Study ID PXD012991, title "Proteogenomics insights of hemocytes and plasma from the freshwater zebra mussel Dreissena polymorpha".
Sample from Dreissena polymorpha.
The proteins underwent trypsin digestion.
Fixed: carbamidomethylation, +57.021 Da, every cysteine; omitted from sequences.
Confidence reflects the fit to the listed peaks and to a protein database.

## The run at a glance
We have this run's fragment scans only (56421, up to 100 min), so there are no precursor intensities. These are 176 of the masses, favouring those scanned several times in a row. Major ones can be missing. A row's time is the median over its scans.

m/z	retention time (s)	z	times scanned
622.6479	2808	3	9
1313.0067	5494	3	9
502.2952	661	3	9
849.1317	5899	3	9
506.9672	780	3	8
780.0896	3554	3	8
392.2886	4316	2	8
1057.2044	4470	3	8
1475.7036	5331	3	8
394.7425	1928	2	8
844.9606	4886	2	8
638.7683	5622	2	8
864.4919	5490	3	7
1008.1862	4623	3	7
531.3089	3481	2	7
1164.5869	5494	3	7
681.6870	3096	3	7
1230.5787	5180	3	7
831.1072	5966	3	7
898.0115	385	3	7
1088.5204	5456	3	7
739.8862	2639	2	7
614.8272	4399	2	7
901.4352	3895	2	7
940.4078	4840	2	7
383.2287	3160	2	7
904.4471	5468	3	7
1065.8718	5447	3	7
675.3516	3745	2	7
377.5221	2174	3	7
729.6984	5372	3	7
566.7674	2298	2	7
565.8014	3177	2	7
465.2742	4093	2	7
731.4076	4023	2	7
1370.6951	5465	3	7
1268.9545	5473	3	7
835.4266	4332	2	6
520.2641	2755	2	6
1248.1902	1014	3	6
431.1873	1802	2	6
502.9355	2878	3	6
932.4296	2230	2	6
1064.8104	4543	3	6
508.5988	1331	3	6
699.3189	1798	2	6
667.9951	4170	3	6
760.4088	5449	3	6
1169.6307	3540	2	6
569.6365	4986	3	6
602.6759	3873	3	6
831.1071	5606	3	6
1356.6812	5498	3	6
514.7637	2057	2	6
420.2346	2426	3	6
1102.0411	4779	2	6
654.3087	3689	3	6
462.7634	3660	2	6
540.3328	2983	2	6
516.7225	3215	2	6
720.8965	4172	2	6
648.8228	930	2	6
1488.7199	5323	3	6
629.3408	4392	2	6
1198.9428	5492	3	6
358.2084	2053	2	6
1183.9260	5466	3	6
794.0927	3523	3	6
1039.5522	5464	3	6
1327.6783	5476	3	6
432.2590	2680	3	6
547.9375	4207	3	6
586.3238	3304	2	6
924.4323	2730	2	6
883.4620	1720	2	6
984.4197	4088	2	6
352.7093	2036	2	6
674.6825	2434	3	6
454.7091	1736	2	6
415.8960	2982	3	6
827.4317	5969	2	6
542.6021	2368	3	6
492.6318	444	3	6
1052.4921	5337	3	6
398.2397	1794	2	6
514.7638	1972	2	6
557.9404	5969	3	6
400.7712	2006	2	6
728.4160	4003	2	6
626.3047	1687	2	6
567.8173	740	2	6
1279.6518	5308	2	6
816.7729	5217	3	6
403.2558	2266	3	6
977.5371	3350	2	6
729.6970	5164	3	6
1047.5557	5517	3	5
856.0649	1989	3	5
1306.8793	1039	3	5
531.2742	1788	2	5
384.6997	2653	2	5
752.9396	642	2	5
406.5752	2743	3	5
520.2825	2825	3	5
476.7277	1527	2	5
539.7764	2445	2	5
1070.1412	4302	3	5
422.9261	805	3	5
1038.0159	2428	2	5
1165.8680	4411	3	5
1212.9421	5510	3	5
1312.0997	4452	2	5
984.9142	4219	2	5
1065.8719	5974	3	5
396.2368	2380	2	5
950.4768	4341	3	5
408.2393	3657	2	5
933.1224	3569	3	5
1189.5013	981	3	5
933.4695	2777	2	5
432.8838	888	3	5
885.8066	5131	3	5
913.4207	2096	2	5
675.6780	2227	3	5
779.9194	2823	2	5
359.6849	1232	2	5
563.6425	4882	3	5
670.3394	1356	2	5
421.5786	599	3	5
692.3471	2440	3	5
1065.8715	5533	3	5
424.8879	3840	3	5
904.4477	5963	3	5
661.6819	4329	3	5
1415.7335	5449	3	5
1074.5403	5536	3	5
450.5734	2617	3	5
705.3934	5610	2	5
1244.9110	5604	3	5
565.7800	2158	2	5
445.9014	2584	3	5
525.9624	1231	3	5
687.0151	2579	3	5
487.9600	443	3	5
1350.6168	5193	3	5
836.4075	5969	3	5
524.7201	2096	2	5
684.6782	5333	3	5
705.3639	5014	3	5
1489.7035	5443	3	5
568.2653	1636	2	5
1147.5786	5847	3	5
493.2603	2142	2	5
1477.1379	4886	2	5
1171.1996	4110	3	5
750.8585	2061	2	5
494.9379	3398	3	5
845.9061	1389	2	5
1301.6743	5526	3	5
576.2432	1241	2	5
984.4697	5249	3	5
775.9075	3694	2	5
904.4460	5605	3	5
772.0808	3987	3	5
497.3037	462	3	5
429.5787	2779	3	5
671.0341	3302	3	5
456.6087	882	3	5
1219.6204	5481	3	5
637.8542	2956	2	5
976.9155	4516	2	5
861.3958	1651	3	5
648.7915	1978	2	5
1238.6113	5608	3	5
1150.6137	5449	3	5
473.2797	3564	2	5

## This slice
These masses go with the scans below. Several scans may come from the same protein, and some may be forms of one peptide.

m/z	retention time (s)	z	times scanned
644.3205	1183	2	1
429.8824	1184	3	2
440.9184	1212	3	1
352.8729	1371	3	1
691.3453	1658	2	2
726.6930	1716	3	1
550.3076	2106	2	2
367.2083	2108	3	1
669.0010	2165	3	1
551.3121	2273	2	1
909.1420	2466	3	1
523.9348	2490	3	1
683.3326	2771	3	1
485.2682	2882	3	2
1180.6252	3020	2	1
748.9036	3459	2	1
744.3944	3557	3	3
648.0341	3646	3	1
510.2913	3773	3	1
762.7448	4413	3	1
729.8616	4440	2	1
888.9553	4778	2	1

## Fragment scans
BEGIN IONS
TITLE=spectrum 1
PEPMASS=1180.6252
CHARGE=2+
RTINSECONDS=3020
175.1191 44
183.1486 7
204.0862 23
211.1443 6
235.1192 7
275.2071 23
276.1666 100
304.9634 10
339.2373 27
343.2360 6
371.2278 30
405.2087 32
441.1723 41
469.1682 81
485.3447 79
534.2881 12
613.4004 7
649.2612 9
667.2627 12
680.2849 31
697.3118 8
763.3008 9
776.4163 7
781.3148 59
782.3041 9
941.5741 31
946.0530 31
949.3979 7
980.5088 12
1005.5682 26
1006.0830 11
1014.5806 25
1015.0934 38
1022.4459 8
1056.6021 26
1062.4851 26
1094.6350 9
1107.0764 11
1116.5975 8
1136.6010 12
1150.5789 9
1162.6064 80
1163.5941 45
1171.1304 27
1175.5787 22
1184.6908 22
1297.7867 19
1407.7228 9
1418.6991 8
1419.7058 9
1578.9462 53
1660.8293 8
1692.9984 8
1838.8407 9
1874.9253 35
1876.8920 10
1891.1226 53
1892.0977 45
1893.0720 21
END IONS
Plausible peptides:
- (carb)-SSDHPTNPALLKDIQSGAPLKK - weak, 60%
Protein: Thymosin beta (DPMN_113171, A0A9D4KH13), if the peptide is right
Annotated peaks: y2 = 275.2071 | internal PLK = 339.2373 | y4 = 485.3447 | y6 = 613.4004 | b7 = 782.3041 | y9 = 941.5741 | y18^2 = 946.0530 | y19-H2O^2 = 1005.5682 | y19^2 = 1014.5806 | y10 = 1056.6021 | y11 = 1184.6908 | y12 = 1297.7867 | y15 = 1578.9462 | b15 = 1660.8293 | y16 = 1692.9984

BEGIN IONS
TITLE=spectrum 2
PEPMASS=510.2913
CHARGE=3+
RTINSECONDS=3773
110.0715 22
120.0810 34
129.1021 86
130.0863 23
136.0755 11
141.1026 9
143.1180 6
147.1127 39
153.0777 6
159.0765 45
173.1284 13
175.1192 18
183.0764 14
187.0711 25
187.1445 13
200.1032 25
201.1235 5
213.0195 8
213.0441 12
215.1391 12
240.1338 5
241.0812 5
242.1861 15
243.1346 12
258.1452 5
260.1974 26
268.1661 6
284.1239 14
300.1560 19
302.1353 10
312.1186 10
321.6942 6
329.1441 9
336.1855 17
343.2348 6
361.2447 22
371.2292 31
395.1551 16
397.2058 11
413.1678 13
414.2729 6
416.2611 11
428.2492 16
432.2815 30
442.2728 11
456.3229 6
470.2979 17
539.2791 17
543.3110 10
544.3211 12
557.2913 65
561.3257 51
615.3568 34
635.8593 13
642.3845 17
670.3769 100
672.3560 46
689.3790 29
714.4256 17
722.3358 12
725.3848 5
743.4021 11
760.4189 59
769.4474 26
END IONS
Plausible peptides:
- DALKEIVAQEATLK - very strong, 99%
Protein: Thymosin beta (DPMN_113171, A0A9D4KH13)
Annotated peaks: y1-H2O = 129.1021 | y1-NH3 = 130.0863 | y1 = 147.1127 | a2 = 159.0765 | b2 = 187.0711 | internal TL-CO = 187.1445 | internal AQ = 200.1032 | internal TL = 215.1391 | internal KE-H2O = 240.1338 | y2-H2O = 242.1861 | internal EI = 243.1346 | internal KE = 258.1452 | y2 = 260.1974 | internal EAT-H2O = 284.1239 | b3 = 300.1560 | internal EAT = 302.1353 | internal AQE = 329.1441 | y6-H2O^2 = 336.1855 | y3-H2O = 343.2348 | y3 = 361.2447 | internal LKE = 371.2292 | y4-H2O = 414.2729 | b4 = 428.2492 | y4 = 432.2815 | internal KEIV = 470.2979 | b5-H2O = 539.2791 | y5-H2O = 543.3110 | b5 = 557.2913 | y5 = 561.3257 | y11^2 = 615.3568 | a6 = 642.3845 | b6 = 670.3769 | y6-NH3 = 672.3560 | y6 = 689.3790 | y7-NH3 = 743.4021 | y7 = 760.4189 | b7 = 769.4474

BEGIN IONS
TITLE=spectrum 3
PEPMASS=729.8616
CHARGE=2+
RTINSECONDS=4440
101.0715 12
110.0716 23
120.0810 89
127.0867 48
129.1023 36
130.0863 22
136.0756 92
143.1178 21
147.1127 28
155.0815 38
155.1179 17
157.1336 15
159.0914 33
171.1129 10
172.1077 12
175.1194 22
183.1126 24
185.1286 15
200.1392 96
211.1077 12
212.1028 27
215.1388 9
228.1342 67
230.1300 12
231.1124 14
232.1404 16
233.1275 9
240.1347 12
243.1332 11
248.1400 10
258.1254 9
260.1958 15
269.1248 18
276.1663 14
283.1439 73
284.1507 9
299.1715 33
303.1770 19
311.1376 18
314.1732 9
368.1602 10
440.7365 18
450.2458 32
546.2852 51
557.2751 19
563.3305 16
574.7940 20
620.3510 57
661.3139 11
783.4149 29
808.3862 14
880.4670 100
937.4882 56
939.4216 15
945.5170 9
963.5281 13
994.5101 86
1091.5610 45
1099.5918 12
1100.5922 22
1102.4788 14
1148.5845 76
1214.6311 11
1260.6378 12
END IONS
Plausible peptides:
- FYGPGGPYGLFAGR - very strong, 99%
Protein: Cytochrome b5 heme-binding domain-containing protein (DPMN_116366, A0A9D4KPA7)
Annotated peaks: Imm-F = 120.0810 | internal GP-CO = 127.0867 | Imm-Y = 136.0756 | internal GL-CO = 143.1178 | internal GP = 155.0815 | internal GL = 171.1129 | y1 = 175.1194 | internal GPG = 212.1028 | y2 = 232.1404 | internal GPGG = 269.1248 | a2 = 283.1439 | y3 = 303.1770 | b2 = 311.1376 | b3 = 368.1602 | y8^2 = 440.7365 | y4 = 450.2458 | y11^2 = 546.2852 | y5 = 563.3305 | y12^2 = 574.7940 | y6 = 620.3510 | y7 = 783.4149 | y8 = 880.4670 | y9 = 937.4882 | y10 = 994.5101 | y11 = 1091.5610 | y12 = 1148.5845

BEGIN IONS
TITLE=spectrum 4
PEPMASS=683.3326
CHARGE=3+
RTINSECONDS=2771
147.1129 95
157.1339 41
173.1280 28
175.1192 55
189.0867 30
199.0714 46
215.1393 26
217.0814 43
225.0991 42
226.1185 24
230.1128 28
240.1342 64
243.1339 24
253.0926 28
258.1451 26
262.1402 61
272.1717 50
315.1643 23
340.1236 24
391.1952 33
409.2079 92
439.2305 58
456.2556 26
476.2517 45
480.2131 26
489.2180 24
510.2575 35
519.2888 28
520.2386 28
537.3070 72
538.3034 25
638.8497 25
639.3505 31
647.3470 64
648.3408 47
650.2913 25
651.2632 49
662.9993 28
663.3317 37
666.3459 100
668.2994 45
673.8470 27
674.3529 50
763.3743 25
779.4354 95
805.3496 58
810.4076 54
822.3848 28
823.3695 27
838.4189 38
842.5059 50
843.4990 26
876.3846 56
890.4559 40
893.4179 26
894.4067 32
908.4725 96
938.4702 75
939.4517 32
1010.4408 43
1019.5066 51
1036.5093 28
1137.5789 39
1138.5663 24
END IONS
Plausible peptides:
- ESISHDK(carb)ATQELEKFDK - moderate, 80%
Protein: Thymosin beta (DPMN_113171, A0A9D4KH13), if the peptide is right
Annotated peaks: y1 = 147.1129 | a2 = 189.0867 | b2-H2O = 199.0714 | internal EL-CO = 215.1393 | b2 = 217.0814 | internal SH = 225.0991 | internal TQ = 230.1128 | internal EK-H2O = 240.1342 | internal EL = 243.1339 | internal HD = 253.0926 | internal EK = 258.1451 | y2 = 262.1402 | internal SHD = 340.1236 | y3-H2O = 391.1952 | y3 = 409.2079 | y8-NH3^2 = 510.2575 | y4-H2O = 519.2888 | internal EKFD = 520.2386 | y4 = 537.3070 | y5-H2O = 648.3408 | y5 = 666.3459 | y6 = 779.4354 | y7-H2O = 890.4559 | b8-H2O = 893.4179 | y7 = 908.4725 | y8-NH3 = 1019.5066 | y9 = 1137.5789

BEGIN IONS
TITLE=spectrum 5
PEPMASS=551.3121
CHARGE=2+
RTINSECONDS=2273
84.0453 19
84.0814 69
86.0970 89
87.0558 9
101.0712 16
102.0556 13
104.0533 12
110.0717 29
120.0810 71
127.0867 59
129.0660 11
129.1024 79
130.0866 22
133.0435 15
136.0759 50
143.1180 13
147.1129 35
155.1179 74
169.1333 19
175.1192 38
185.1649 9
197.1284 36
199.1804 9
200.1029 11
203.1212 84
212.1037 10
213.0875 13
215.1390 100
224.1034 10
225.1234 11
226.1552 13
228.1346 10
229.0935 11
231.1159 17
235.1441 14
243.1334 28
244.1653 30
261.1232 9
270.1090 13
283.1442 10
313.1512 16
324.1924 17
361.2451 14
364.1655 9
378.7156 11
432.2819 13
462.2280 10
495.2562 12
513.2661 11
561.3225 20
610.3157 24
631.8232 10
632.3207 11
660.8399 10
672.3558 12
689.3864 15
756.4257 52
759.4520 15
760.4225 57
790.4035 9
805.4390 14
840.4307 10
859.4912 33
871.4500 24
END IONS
Relative to scan 2, this peptide measures about 427.24 Da lighter. Shared peaks include that scan's y1, y3, y4, y5, y6 and y7. Moved by the same mass: that scan's b6 to 243.1334 (b2 here).
Plausible peptides:
- EIVAQEATLK - very strong, 99%
Protein: Thymosin beta (DPMN_113171, A0A9D4KH13)
Annotated peaks: Imm-E-H2O = 84.0453 | Imm-K-NH3 = 84.0814 | Imm-L/I = 86.0970 | Imm-Q = 101.0712 | a1 = 102.0556 | y1-H2O = 129.1024 | y1-NH3 = 130.0866 | y1 = 147.1129 | a2 = 215.1390 | b2-H2O = 225.1234 | b2 = 243.1334 | b3-H2O = 324.1924 | y3 = 361.2451 | y4 = 432.2819 | y5 = 561.3225 | y6-NH3 = 672.3558 | y6 = 689.3864 | y7 = 760.4225 | y8 = 859.4912

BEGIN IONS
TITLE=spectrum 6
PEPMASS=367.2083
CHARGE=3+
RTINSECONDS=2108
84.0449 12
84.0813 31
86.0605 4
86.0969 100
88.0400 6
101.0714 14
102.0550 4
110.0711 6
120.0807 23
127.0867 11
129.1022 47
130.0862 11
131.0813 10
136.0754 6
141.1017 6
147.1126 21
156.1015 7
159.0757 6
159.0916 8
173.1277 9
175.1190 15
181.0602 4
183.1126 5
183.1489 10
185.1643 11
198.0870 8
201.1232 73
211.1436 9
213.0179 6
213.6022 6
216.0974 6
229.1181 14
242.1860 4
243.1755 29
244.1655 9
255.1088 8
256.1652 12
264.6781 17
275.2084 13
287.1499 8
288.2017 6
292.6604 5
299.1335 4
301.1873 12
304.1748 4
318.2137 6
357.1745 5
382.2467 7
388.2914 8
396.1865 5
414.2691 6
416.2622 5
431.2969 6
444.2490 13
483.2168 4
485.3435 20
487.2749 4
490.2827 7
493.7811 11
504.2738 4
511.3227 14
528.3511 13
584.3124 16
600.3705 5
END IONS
Plausible peptides:
- DIQSGAPLK(carb)K - strong, 90%
Protein: Thymosin beta (DPMN_113171, A0A9D4KH13)
Annotated peaks: Imm-Q-NH3 = 84.0449 | Imm-K-NH3 = 84.0813 | Imm-L/I = 86.0969 | a1 = 88.0400 | Imm-Q = 101.0714 | y1-H2O = 129.1022 | y1-NH3 = 130.0862 | y1 = 147.1126 | internal SGA-H2O = 198.0870 | a2 = 201.1232 | internal SGA = 216.0974 | b2 = 229.1181 | y4-NH3^2 = 256.1652 | y4^2 = 264.6781 | y2-NH3 = 301.1873 | y2 = 318.2137 | b3 = 357.1745 | internal PLK(carb) = 382.2467 | y3-NH3 = 414.2691 | y3 = 431.2969 | b5-H2O = 483.2168 | y4-NH3 = 511.3227 | y4 = 528.3511

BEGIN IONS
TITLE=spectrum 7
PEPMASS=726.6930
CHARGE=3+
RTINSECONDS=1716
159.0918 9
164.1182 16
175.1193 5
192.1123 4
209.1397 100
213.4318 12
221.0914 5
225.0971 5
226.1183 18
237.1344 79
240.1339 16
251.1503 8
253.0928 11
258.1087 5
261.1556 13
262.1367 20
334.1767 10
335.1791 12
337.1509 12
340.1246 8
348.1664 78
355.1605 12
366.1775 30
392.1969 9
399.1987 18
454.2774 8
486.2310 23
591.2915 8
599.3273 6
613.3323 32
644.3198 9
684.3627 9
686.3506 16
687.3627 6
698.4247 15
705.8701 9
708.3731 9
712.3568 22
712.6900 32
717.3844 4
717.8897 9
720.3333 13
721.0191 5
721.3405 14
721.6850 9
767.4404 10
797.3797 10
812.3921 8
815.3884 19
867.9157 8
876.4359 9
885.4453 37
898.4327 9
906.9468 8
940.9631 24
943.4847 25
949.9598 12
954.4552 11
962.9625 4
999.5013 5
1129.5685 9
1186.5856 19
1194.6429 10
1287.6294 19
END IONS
Plausible peptides:
- HVEPQEK(carb)TGWKESISHDK - strong, 90%
Protein: Thymosin beta (DPMN_113171, A0A9D4KH13)
Annotated peaks: Imm-W = 159.0918 | a2 = 209.1397 | internal SH = 225.0971 | internal PQ = 226.1183 | b2 = 237.1344 | internal HD = 253.0928 | internal QE = 258.1087 | y2 = 262.1367 | internal EPQ-H2O = 337.1509 | internal SHD = 340.1246 | b3-H2O = 348.1664 | internal EPQ = 355.1605 | b3 = 366.1775 | y3 = 399.1987 | y4 = 486.2310 | b5 = 591.2915 | y11^2 = 644.3198 | y6 = 686.3506 | b6 = 720.3333 | p-NH3^3 = 721.0191 | y7-H2O = 797.3797 | y7 = 815.3884 | y15-NH3^2 = 898.4327 | y15^2 = 906.9468 | y8 = 943.4847 | b16-H2O^2 = 949.9598 | y16-NH3^2 = 962.9625 | y9 = 1129.5685 | y10 = 1186.5856 | y11 = 1287.6294

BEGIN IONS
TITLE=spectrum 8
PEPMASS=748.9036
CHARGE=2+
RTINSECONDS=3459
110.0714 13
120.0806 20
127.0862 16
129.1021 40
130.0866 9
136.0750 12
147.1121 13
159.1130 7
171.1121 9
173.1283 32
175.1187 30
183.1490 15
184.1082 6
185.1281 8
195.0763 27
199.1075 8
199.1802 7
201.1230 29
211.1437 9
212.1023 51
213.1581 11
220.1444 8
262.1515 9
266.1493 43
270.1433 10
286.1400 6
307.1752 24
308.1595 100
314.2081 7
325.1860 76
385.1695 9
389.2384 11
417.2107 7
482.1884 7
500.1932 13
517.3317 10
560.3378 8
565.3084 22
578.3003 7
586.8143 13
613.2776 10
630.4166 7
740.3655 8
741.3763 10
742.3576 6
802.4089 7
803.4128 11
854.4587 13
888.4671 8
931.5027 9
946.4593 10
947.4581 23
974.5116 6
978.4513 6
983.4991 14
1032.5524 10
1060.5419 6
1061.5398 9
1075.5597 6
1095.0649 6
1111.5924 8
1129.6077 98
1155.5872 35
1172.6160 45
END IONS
Plausible peptides:
- NPLPTADDIK(carb)LEK - moderate, 75%
Protein: Thymosin beta (DPMN_113171, A0A9D4KH13), if the peptide is right
Annotated peaks: y1-H2O = 129.1021 | y1-NH3 = 130.0866 | y1 = 147.1121 | a2 = 184.1082 | b2-NH3 = 195.0763 | b2 = 212.1023 | internal PTA = 270.1433 | b3-H2O = 307.1752 | b3-NH3 = 308.1595 | b3 = 325.1860 | internal PTAD = 385.1695 | y3 = 389.2384 | internal PTADD = 500.1932 | y4 = 560.3378 | y10-NH3^2 = 578.3003 | y10^2 = 586.8143 | internal PTADDI = 613.2776 | y8 = 974.5116 | y9 = 1075.5597 | y10-NH3 = 1155.5872 | y10 = 1172.6160

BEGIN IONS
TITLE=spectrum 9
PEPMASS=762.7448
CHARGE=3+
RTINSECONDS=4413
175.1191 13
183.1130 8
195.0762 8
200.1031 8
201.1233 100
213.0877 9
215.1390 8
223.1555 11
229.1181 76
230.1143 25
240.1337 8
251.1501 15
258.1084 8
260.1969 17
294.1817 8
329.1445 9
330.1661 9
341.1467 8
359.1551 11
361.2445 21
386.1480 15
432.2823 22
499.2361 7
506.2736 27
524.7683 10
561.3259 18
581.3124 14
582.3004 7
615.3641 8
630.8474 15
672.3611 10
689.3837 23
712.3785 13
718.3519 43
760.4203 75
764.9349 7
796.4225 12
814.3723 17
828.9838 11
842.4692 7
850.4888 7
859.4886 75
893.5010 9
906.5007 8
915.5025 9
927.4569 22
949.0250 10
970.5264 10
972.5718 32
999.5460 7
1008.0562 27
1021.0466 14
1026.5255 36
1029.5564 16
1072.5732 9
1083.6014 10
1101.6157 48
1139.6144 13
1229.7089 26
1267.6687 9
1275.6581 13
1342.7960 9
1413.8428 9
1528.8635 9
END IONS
Against scan 2, the neutral mass is about 757.36 Da heavier. The peaks in common include scan 2's y2, y3, y4, y5, y6, y7 and y11^2.
Plausible peptides:
- VETQEK(carb)DALKEIVAQEATLK - strong, 90%
Protein: Thymosin beta (DPMN_113171, A0A9D4KH13)
Annotated peaks: internal AQ = 200.1031 | a2 = 201.1233 | internal TL = 215.1390 | b2 = 229.1181 | internal TQ = 230.1143 | internal QE = 258.1084 | y2 = 260.1969 | internal AQE = 329.1445 | b3 = 330.1661 | internal ETQ-H2O = 341.1467 | internal ETQ = 359.1551 | y3 = 361.2445 | y4 = 432.2823 | y5 = 561.3259 | y11^2 = 615.3641 | y6-NH3 = 672.3611 | y6 = 689.3837 | y7 = 760.4203 | y14^2 = 764.9349 | y8-NH3 = 842.4692 | y15^2 = 850.4888 | y8 = 859.4886 | y17-NH3^2 = 970.5264 | y9 = 972.5718 | y18-NH3^2 = 1021.0466 | y18^2 = 1029.5564 | y10-H2O = 1083.6014 | y10 = 1101.6157 | y11 = 1229.7089 | y12 = 1342.7960 | y13 = 1413.8428 | y14 = 1528.8635

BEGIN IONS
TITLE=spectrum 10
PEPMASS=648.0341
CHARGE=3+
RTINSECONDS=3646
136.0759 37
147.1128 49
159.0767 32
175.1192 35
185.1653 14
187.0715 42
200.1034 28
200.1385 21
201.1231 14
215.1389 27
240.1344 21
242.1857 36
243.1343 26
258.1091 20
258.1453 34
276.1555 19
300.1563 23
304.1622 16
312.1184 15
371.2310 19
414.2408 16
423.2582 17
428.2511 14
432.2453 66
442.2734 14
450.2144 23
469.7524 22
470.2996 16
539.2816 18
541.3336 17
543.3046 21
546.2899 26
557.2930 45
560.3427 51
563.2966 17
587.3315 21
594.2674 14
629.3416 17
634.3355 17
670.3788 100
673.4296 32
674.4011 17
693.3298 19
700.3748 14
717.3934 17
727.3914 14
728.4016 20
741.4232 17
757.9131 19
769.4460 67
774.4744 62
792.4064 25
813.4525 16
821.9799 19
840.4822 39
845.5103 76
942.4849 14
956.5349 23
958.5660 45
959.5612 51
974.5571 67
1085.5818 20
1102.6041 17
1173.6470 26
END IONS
Against scan 2, the neutral mass is about 413.23 Da heavier. The peaks in common include scan 2's b2, b3, b4, b5, b6, b7 and y1. Shifted by that mass: that scan's y2 to 673.4296 (y6 here), y3 to 774.4744 (y7 here), y4 to 845.5103 (y8 here), y5 to 974.5571 (y9 here), y6 to 1102.6041 (y10 here).
Plausible peptides:
- DALKEIVAQEATLKGVEK - very strong, 99%
Protein: Thymosin beta (DPMN_113171, A0A9D4KH13)
Annotated peaks: y1 = 147.1128 | a2 = 159.0767 | b2 = 187.0715 | internal AQ = 200.1034 | internal TL = 215.1389 | internal LK = 242.1857 | internal EI = 243.1343 | internal QE = 258.1091 | y2-H2O = 258.1453 | y2 = 276.1555 | b3 = 300.1563 | internal LKE = 371.2310 | y8^2 = 423.2582 | b4 = 428.2511 | y4 = 432.2453 | internal KEIV = 470.2996 | b5-H2O = 539.2816 | b5 = 557.2930 | y5 = 560.3427 | y11^2 = 587.3315 | b6 = 670.3788 | y6 = 673.4296 | b7 = 769.4460 | y7 = 774.4744 | y15-NH3^2 = 813.4525 | y15^2 = 821.9799 | b8 = 840.4822 | y8 = 845.5103 | y9-H2O = 956.5349 | y9 = 974.5571 | y10-NH3 = 1085.5818 | y10 = 1102.6041 | y11 = 1173.6470

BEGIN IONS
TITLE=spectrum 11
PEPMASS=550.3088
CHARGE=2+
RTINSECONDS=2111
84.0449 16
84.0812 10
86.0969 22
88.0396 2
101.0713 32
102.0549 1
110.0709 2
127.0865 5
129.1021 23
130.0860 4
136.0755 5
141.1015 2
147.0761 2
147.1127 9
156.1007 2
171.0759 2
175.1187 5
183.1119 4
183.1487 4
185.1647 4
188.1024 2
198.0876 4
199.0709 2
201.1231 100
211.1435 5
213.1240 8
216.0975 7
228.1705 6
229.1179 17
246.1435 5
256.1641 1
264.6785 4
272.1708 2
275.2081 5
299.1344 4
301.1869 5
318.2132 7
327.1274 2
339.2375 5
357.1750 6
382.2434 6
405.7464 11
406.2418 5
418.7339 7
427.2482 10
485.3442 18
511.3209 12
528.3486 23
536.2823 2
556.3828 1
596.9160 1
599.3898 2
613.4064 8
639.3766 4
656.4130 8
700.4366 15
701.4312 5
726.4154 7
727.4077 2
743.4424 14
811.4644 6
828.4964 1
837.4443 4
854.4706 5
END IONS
The same neutral mass as scan 6, at another charge and at about the same time. Recurring here: that scan's b2, b3, y1, y2 and y4.
Plausible peptides:
- DIQSGAPLK(carb)K - strong, 90%
Protein: Thymosin beta (DPMN_113171, A0A9D4KH13)
Annotated peaks: Imm-Q-NH3 = 84.0449 | Imm-K-NH3 = 84.0812 | Imm-L/I = 86.0969 | a1 = 88.0396 | Imm-Q = 101.0713 | y1-H2O = 129.1021 | y1-NH3 = 130.0860 | y1 = 147.1127 | internal PL-CO = 183.1487 | internal QS-CO = 188.1024 | internal QS-H2O = 198.0876 | a2 = 201.1231 | internal PL = 211.1435 | internal QS = 216.0975 | b2 = 229.1179 | y2-NH3 = 301.1869 | y2 = 318.2132 | b3 = 357.1750 | internal PLK(carb) = 382.2434 | y8-H2O^2 = 427.2482 | y4-NH3 = 511.3209 | y4 = 528.3486 | y5 = 599.3898 | y6-NH3 = 639.3766 | y6 = 656.4130 | y7-NH3 = 726.4154 | y7 = 743.4424 | y8-NH3 = 854.4706

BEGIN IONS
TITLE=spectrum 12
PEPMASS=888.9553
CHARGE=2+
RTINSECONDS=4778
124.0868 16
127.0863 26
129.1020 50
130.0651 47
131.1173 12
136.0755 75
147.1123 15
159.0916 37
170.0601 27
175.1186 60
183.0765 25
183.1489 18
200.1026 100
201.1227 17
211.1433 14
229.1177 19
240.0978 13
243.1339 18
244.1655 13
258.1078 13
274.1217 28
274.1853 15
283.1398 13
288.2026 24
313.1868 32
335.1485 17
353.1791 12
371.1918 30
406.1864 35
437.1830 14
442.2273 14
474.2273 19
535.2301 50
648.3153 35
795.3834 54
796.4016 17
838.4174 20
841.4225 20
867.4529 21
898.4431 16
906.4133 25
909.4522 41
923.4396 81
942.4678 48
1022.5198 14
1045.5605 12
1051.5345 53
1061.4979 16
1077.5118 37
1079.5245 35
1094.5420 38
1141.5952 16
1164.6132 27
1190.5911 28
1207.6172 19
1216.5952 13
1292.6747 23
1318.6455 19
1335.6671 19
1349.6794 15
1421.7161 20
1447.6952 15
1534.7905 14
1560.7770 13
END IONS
Plausible peptides:
- AQLEQLK(carb)QFIEACR - strong, 90%
Protein: Hsp70-interacting protein N-terminal domain-containing protein (DPMN_115485, A0A9D4QTE1)
Annotated peaks: y1 = 175.1186 | b2-NH3 = 183.0765 | b2 = 200.1026 | internal EQ-H2O = 240.0978 | internal LE = 243.1339 | internal EQ = 258.1078 | b3 = 313.1868 | y2 = 335.1485 | internal QLE-H2O = 353.1791 | internal QLE = 371.1918 | y3 = 406.1864 | b4 = 442.2273 | y4 = 535.2301 | y5 = 648.3153 | y6 = 795.3834 | y7-NH3 = 906.4133 | y7 = 923.4396 | y8-NH3 = 1077.5118 | y8 = 1094.5420 | y9-NH3 = 1190.5911 | y9 = 1207.6172 | y10-NH3 = 1318.6455 | y10 = 1335.6671 | y11-NH3 = 1447.6952 | y12-NH3 = 1560.7770

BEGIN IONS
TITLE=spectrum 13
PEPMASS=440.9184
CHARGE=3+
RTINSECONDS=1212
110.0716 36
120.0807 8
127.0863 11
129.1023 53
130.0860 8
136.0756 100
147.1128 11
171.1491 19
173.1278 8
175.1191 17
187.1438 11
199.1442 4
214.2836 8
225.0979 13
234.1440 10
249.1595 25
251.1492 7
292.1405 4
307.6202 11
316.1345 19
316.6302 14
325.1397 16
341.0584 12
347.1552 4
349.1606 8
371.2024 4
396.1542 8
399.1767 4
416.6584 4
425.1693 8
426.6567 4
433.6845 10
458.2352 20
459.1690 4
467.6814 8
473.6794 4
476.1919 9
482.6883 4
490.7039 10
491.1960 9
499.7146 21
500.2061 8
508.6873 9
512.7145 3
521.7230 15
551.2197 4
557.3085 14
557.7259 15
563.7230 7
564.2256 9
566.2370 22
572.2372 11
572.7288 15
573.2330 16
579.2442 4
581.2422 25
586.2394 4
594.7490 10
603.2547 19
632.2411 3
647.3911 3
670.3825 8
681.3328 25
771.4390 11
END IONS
Plausible peptides: no reliable match

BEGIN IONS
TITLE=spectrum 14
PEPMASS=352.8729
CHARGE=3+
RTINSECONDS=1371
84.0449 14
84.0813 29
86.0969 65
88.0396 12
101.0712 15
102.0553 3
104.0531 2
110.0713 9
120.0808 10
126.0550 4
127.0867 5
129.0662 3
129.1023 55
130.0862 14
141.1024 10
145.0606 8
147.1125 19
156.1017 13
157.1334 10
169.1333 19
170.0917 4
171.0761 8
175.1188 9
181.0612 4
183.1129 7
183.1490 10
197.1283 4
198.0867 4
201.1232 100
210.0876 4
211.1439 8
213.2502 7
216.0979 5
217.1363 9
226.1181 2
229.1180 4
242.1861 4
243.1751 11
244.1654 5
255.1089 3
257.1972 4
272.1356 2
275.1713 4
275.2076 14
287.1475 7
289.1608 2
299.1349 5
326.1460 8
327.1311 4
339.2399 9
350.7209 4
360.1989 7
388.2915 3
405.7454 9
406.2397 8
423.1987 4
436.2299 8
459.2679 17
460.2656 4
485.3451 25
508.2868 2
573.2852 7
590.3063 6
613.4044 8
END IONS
Against scan 11, the neutral mass is about 43.01 Da lighter. Shared peaks include that scan's b2 and y1. Shifted by that mass: scan 11's y2 to 275.2076, y4 to 485.3451, y6 to 613.4044.
Plausible peptides:
- DIQSGAPLKK - very strong, 99%
Protein: Thymosin beta (DPMN_113171, A0A9D4KH13)
Annotated peaks: Imm-Q-NH3 = 84.0449 | Imm-K-NH3 = 84.0813 | Imm-L/I = 86.0969 | a1 = 88.0396 | Imm-Q = 101.0712 | internal GA = 129.0662 | y1-H2O = 129.1023 | y1-NH3 = 130.0862 | internal SG = 145.0606 | y1 = 147.1125 | internal PL-CO = 183.1490 | internal QS-H2O = 198.0867 | a2 = 201.1232 | internal PL = 211.1439 | internal QS = 216.0979 | internal GAP = 226.1181 | b2 = 229.1180 | internal LK = 242.1861 | y4^2 = 243.1751 | y2-H2O = 257.1972 | y2 = 275.2076 | internal PLK = 339.2399 | y7^2 = 350.7209 | y3 = 388.2915 | y8-H2O^2 = 405.7454 | y8-NH3^2 = 406.2397 | y4 = 485.3451 | y6 = 613.4044

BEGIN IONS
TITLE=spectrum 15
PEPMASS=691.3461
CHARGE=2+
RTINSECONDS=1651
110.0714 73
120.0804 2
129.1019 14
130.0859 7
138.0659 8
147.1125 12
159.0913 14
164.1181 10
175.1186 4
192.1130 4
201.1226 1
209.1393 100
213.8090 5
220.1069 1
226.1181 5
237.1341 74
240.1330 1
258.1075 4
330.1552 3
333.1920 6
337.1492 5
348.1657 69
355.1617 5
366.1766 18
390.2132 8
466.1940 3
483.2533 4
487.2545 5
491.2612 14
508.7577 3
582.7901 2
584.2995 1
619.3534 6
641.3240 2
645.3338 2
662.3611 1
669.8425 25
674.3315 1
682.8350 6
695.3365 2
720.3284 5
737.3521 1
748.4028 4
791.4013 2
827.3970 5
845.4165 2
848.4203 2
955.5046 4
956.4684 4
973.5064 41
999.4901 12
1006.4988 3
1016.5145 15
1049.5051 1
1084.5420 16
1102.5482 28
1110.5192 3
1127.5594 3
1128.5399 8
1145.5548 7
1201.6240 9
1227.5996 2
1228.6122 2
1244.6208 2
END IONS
Compared with scan 7, this peptide measures about 796.38 Da lighter. Shared peaks include scan 7's b2, b3 and b6. Shifted by that mass, divided by the ion's charge: that scan's y9 to 333.1920 (y2 here), y10 to 390.2132 (y3 here), y11 to 491.2612 (y4 here), y15^2 to 508.7577 (y8^2 here).
Plausible peptides:
- HVEPQEK(carb)TGWK - strong, 90%
Protein: Thymosin beta (DPMN_113171, A0A9D4KH13)
Annotated peaks: Imm-H = 110.0714 | y1-H2O = 129.1019 | y1-NH3 = 130.0859 | y1 = 147.1125 | Imm-W = 159.0913 | a2 = 209.1393 | internal PQ = 226.1181 | b2 = 237.1341 | internal QE = 258.1075 | y2 = 333.1920 | internal EPQ-H2O = 337.1492 | b3-H2O = 348.1657 | internal EPQ = 355.1617 | b3 = 366.1766 | y3 = 390.2132 | y4 = 491.2612 | y8^2 = 508.7577 | y5-NH3 = 645.3338 | y5 = 662.3611 | p-NH3^2 = 682.8350 | b6 = 720.3284 | y6 = 791.4013 | y8-NH3 = 999.4901 | y8 = 1016.5145 | b9 = 1049.5051 | y9-NH3 = 1128.5399 | y9 = 1145.5548 | y10-NH3 = 1227.5996 | y10-NH3 M+1 = 1228.6122 | y10 = 1244.6208

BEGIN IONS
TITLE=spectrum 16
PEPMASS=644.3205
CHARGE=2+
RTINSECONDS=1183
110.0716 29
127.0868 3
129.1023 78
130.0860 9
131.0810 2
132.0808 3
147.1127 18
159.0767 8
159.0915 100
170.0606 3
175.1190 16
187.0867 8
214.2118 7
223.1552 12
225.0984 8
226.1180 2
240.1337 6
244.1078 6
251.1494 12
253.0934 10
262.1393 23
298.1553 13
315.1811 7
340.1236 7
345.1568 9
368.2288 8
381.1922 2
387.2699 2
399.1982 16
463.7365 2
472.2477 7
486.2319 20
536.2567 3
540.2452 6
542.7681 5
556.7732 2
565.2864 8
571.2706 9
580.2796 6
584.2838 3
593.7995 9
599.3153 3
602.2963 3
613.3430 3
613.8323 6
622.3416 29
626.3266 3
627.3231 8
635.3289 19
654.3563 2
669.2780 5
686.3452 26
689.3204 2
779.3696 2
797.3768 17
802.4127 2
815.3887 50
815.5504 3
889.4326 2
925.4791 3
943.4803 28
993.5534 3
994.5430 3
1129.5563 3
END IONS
Relative to scan 7, the neutral mass is about 890.43 Da lighter. The peaks in common include scan 7's y2, y3, y4, y6, y7, y8 and y9.
Plausible peptides:
- TGWKESISHDK - very strong, 99%
Protein: Thymosin beta (DPMN_113171, A0A9D4KH13)
Annotated peaks: Imm-H = 110.0716 | y1-H2O = 129.1023 | y1-NH3 = 130.0860 | a2 = 131.0810 | y1 = 147.1127 | b2 = 159.0767 | Imm-W = 159.0915 | internal SH = 225.0984 | internal GW = 244.1078 | internal HD = 253.0934 | y2 = 262.1393 | internal WK = 315.1811 | internal SHD = 340.1236 | b3 = 345.1568 | y3-H2O = 381.1922 | y3 = 399.1982 | y8-NH3^2 = 463.7365 | y8^2 = 472.2477 | y4 = 486.2319 | y9-NH3^2 = 556.7732 | y9^2 = 565.2864 | b10^2 = 571.2706 | b5-H2O = 584.2838 | y10^2 = 593.7995 | y5 = 599.3153 | b5 = 602.2963 | y6 = 686.3452 | b6 = 689.3204 | y7-H2O = 797.3768 | b7 = 802.4127 | y7 = 815.3887 | b8 = 889.4326 | y8-H2O = 925.4791 | y8 = 943.4803 | y9 = 1129.5563

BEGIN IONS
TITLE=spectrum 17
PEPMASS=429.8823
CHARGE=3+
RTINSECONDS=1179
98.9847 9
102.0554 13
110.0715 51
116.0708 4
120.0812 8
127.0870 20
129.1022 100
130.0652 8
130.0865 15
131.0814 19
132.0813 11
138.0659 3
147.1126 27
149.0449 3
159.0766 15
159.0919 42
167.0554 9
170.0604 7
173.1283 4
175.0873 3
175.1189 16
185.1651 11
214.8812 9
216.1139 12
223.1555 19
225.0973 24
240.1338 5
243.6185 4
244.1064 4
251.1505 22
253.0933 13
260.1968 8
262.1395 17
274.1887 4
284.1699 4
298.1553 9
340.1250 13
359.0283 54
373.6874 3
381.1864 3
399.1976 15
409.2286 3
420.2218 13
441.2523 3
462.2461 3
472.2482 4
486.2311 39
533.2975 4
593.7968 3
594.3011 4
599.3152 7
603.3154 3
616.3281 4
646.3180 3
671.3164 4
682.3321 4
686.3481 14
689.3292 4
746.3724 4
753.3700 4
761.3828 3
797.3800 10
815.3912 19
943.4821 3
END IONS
The same neutral mass as scan 16, in a different charge state and at about the same time. Recurring here: scan 16's y3, y4, y5, y6, y7, y8, y8^2 and y10^2.
Plausible peptides:
- TGWKESISHDK - very strong, 99%
Protein: Thymosin beta (DPMN_113171, A0A9D4KH13)
Annotated peaks: Imm-E = 102.0554 | Imm-H = 110.0715 | y1-H2O = 129.1022 | y1-NH3 = 130.0865 | a2 = 131.0814 | y1 = 147.1126 | b2 = 159.0766 | Imm-W = 159.0919 | y4^2 = 243.6185 | y2 = 262.1395 | internal SHD = 340.1250 | y3-H2O = 381.1864 | y3 = 399.1976 | y8^2 = 472.2482 | y4 = 486.2311 | y10^2 = 593.7968 | y10^2 M+1 = 594.3011 | y5 = 599.3152 | b6-H2O = 671.3164 | y6 = 686.3481 | b6 = 689.3292 | y7-H2O = 797.3800 | y7 = 815.3912 | y8 = 943.4821

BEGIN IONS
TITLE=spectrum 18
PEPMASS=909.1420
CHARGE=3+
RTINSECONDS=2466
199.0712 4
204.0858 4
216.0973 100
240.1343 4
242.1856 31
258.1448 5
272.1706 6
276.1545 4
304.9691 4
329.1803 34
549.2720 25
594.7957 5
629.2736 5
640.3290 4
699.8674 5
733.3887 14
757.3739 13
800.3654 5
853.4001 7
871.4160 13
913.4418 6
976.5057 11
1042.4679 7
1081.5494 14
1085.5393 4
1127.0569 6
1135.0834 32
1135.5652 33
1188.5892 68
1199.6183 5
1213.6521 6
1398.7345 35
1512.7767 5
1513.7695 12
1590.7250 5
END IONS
Plausible peptides:
- SQLKPTATEEKNPLPDKDAICLEK - strong, 90%
Protein: Thymosin beta (DPMN_113171, A0A9D4KH13)
Annotated peaks: b2-NH3 = 199.0712 | b2 = 216.0973 | internal LK = 242.1856 | y2-H2O = 258.1448 | y2 = 276.1545 | b3 = 329.1803 | y4 = 549.2720 | y10^2 = 594.7957 | internal PTATEE = 629.2736 | internal PDKDAI = 640.3290 | y12^2 = 699.8674 | y6 = 733.3887 | y8 = 976.5057 | b10 = 1085.5393 | y20^2 = 1135.0834 | y10 = 1188.5892 | b11 = 1213.6521 | y12 = 1398.7345 | y13 = 1512.7767

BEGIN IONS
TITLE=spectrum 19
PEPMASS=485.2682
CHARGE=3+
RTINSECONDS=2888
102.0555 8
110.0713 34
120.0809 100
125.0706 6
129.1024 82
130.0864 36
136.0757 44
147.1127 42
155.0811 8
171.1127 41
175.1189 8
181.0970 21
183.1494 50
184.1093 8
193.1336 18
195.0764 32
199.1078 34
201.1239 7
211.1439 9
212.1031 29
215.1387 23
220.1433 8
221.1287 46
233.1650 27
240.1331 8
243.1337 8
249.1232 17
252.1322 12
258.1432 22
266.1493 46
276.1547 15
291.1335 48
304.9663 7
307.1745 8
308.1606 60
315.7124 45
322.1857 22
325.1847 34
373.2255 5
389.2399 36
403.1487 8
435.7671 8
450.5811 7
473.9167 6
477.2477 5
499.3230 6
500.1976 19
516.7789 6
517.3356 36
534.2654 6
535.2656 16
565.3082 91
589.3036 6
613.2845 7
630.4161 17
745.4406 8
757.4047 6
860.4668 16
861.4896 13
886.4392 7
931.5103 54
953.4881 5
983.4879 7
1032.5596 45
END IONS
Plausible peptides:
- NPLPTADDIKLEK - very strong, 99%
Protein: Thymosin beta (DPMN_113171, A0A9D4KH13)
Annotated peaks: Imm-E = 102.0555 | y1-H2O = 129.1024 | y1-NH3 = 130.0864 | y1 = 147.1127 | internal PT-CO = 171.1127 | internal PT-H2O = 181.0970 | internal PL-CO = 183.1494 | a2 = 184.1093 | b2-NH3 = 195.0764 | internal PT = 199.1078 | internal PL = 211.1439 | b2 = 212.1031 | internal LE-CO = 215.1387 | internal LE = 243.1337 | y2-H2O = 258.1432 | y2 = 276.1547 | b3-H2O = 307.1745 | b3-NH3 = 308.1606 | y5^2 = 315.7124 | b3 = 325.1847 | y6^2 = 373.2255 | y3 = 389.2399 | internal TADD = 403.1487 | y4-H2O = 499.3230 | internal PTADD = 500.1976 | y9^2 = 516.7789 | y4 = 517.3356 | y10^2 = 565.3082 | internal PTADDI = 613.2845 | y5 = 630.4161 | y6 = 745.4406 | y7 = 860.4668 | y8 = 931.5103 | y9 = 1032.5596

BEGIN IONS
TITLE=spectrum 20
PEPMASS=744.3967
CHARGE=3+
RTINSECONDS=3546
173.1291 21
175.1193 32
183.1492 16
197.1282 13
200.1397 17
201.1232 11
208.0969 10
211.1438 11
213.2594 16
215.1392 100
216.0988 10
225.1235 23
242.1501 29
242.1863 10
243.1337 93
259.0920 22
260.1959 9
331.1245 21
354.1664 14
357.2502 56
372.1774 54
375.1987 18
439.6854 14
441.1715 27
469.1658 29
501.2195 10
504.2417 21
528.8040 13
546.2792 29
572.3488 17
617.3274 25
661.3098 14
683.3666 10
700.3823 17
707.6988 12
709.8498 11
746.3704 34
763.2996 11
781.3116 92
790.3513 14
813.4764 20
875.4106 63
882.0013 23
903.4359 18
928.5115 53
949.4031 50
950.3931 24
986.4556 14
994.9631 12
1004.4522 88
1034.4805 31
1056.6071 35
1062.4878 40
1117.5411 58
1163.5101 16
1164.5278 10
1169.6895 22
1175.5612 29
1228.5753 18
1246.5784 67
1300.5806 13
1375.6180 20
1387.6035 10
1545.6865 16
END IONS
Plausible peptides:
- (ac)-SSDHPTNPALLKDIQSGAPLK - very strong, 99%
Protein: Thymosin beta (DPMN_113171, A0A9D4KH13)
Annotated peaks: internal SGA = 216.0988 | y2-H2O = 242.1863 | y2 = 260.1959 | y3 = 357.2502 | b8^2 = 439.6854 | a4 = 441.1715 | b4 = 469.1658 | y10^2 = 528.8040 | y7-NH3 = 683.3666 | b13^2 = 709.8498 | b7-H2O = 763.2996 | b7 = 781.3116 | y8 = 813.4764 | y17^2 = 882.0013 | y9 = 928.5115 | b9 = 949.4031 | y10 = 1056.6071 | b10 = 1062.4878 | y11 = 1169.6895 | b11 = 1175.5612

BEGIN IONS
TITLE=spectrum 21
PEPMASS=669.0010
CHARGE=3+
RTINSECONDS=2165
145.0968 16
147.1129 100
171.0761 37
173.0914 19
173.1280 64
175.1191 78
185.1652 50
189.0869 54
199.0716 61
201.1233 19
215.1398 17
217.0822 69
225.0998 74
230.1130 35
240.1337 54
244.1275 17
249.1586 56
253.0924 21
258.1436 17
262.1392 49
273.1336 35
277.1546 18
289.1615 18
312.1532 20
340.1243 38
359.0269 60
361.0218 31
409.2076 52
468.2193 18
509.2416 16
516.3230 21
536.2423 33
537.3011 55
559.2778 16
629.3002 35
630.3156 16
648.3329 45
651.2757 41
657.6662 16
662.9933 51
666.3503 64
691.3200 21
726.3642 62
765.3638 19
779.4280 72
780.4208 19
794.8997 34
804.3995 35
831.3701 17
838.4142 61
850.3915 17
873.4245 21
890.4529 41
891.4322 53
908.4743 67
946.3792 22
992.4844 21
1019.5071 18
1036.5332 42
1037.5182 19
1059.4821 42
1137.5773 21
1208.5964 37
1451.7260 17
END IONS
Plausible peptides:
- ESISHDKATQELEKFDK - very strong, 99%
Protein: Thymosin beta (DPMN_113171, A0A9D4KH13)
Annotated peaks: internal AT-CO = 145.0968 | y1 = 147.1129 | internal AT = 173.0914 | internal SI-CO = 173.1280 | a2 = 189.0869 | b2-H2O = 199.0716 | internal SI = 201.1233 | b2 = 217.0822 | internal SH = 225.0998 | internal TQ = 230.1130 | internal EK-H2O = 240.1337 | y2-H2O = 244.1275 | internal HD = 253.0924 | internal EK = 258.1436 | y2 = 262.1392 | b3-H2O = 312.1532 | internal SHD = 340.1243 | y3 = 409.2076 | internal SHDK = 468.2193 | b5-H2O = 536.2423 | y4 = 537.3011 | y14^3 = 559.2778 | y5-H2O = 648.3329 | b6-H2O = 651.2757 | p-H2O^3 = 662.9933 | y5 = 666.3503 | y12^2 = 726.3642 | y6 = 779.4280 | y13^2 = 794.8997 | y14^2 = 838.4142 | b8-H2O = 850.3915 | y7-H2O = 890.4529 | y7-NH3 = 891.4322 | y7 = 908.4743 | y8-NH3 = 1019.5071 | y8 = 1036.5332 | y9 = 1137.5773 | y10 = 1208.5964 | y12 = 1451.7260

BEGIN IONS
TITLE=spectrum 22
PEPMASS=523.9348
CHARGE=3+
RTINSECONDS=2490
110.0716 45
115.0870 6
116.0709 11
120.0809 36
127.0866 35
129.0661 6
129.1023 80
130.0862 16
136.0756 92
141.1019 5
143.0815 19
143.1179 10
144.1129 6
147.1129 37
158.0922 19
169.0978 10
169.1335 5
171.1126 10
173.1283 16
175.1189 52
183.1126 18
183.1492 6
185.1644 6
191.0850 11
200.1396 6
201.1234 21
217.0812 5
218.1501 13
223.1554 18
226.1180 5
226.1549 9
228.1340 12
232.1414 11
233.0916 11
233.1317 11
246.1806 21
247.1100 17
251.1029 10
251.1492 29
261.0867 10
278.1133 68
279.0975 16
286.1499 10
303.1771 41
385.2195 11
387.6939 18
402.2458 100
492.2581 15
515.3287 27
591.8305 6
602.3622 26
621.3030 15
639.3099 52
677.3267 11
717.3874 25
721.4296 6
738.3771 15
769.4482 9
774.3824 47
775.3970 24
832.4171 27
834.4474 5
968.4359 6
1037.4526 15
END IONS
Plausible peptides:
- HLGTTEVDDSIVAGR - very strong, 99%
Protein: Uncharacterized protein (DPMN_061774, A0A9D4C7M1)
Annotated peaks: Imm-H = 110.0716 | internal AG = 129.0661 | internal LG-CO = 143.1179 | y1-NH3 = 158.0922 | internal LG = 171.1126 | internal SI-CO = 173.1283 | y1 = 175.1189 | internal SI-H2O = 183.1126 | internal SI = 201.1234 | a2 = 223.1554 | internal VAG = 228.1340 | y2 = 232.1414 | b2 = 251.1492 | y3-NH3 = 286.1499 | y3 = 303.1771 | y4-NH3 = 385.2195 | y4 = 402.2458 | b5-H2O = 492.2581 | y5 = 515.3287 | y6 = 602.3622 | b6-H2O = 621.3030 | b6 = 639.3099 | y7 = 717.3874 | b7 = 738.3771 | y8 = 832.4171 | b9 = 968.4359 | b10-H2O = 1037.4526

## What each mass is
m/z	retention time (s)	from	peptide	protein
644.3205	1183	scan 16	TGWKESISHDK	Thymosin beta (A0A9D4KH13)
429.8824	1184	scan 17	TGWKESISHDK	Thymosin beta (A0A9D4KH13)
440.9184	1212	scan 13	unassigned	-
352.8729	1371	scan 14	DIQSGAPLKK	Thymosin beta (A0A9D4KH13)
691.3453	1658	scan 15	HVEPQEK(carb)TGWK	Thymosin beta (A0A9D4KH13)
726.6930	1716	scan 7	HVEPQEK(carb)TGWKESISHDK	Thymosin beta (A0A9D4KH13)
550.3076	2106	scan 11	DIQSGAPLK(carb)K	Thymosin beta (A0A9D4KH13)
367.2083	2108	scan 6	DIQSGAPLK(carb)K	Thymosin beta (A0A9D4KH13)
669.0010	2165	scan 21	ESISHDKATQELEKFDK	Thymosin beta (A0A9D4KH13)
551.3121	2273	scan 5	EIVAQEATLK	Thymosin beta (A0A9D4KH13)
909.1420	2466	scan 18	SQLKPTATEEKNPLPDKDAICLEK	Thymosin beta (A0A9D4KH13)
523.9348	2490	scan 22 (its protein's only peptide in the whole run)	HLGTTEVDDSIVAGR	Uncharacterized protein (A0A9D4C7M1) (rests on one peptide)
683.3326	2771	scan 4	ESISHDK(carb)ATQELEKFDK (uncertain)	Thymosin beta (A0A9D4KH13), if the peptide is right
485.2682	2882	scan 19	NPLPTADDIKLEK	Thymosin beta (A0A9D4KH13)
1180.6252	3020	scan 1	(carb)-SSDHPTNPALLKDIQSGAPLKK (uncertain)	Thymosin beta (A0A9D4KH13), if the peptide is right
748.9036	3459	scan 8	NPLPTADDIK(carb)LEK (uncertain)	Thymosin beta (A0A9D4KH13), if the peptide is right
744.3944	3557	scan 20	(ac)-SSDHPTNPALLKDIQSGAPLK	Thymosin beta (A0A9D4KH13)
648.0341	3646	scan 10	DALKEIVAQEATLKGVEK	Thymosin beta (A0A9D4KH13)
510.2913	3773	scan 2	DALKEIVAQEATLK	Thymosin beta (A0A9D4KH13)
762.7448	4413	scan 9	VETQEK(carb)DALKEIVAQEATLK	Thymosin beta (A0A9D4KH13)
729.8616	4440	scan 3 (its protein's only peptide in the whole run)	FYGPGGPYGLFAGR	Cytochrome b5 heme-binding domain-containing protein (A0A9D4KPA7) (rests on one peptide)
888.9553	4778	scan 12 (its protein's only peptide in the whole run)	AQLEQLK(carb)QFIEACR	Hsp70-interacting protein N-terminal domain-containing protein (A0A9D4QTE1) (rests on one peptide)

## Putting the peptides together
- Scans 2, 5, 6, 7, 9, 10, 11, 14, 15, 16, 17, 18, 19, 20 and 21: 12 peptides of Thymosin beta (DPMN_113171, A0A9D4KH13). These scans cover residues 2-23, 57-108, 128-151 and 166-178 of its 182 residues. Scans 1, 4 and 8 may belong here too.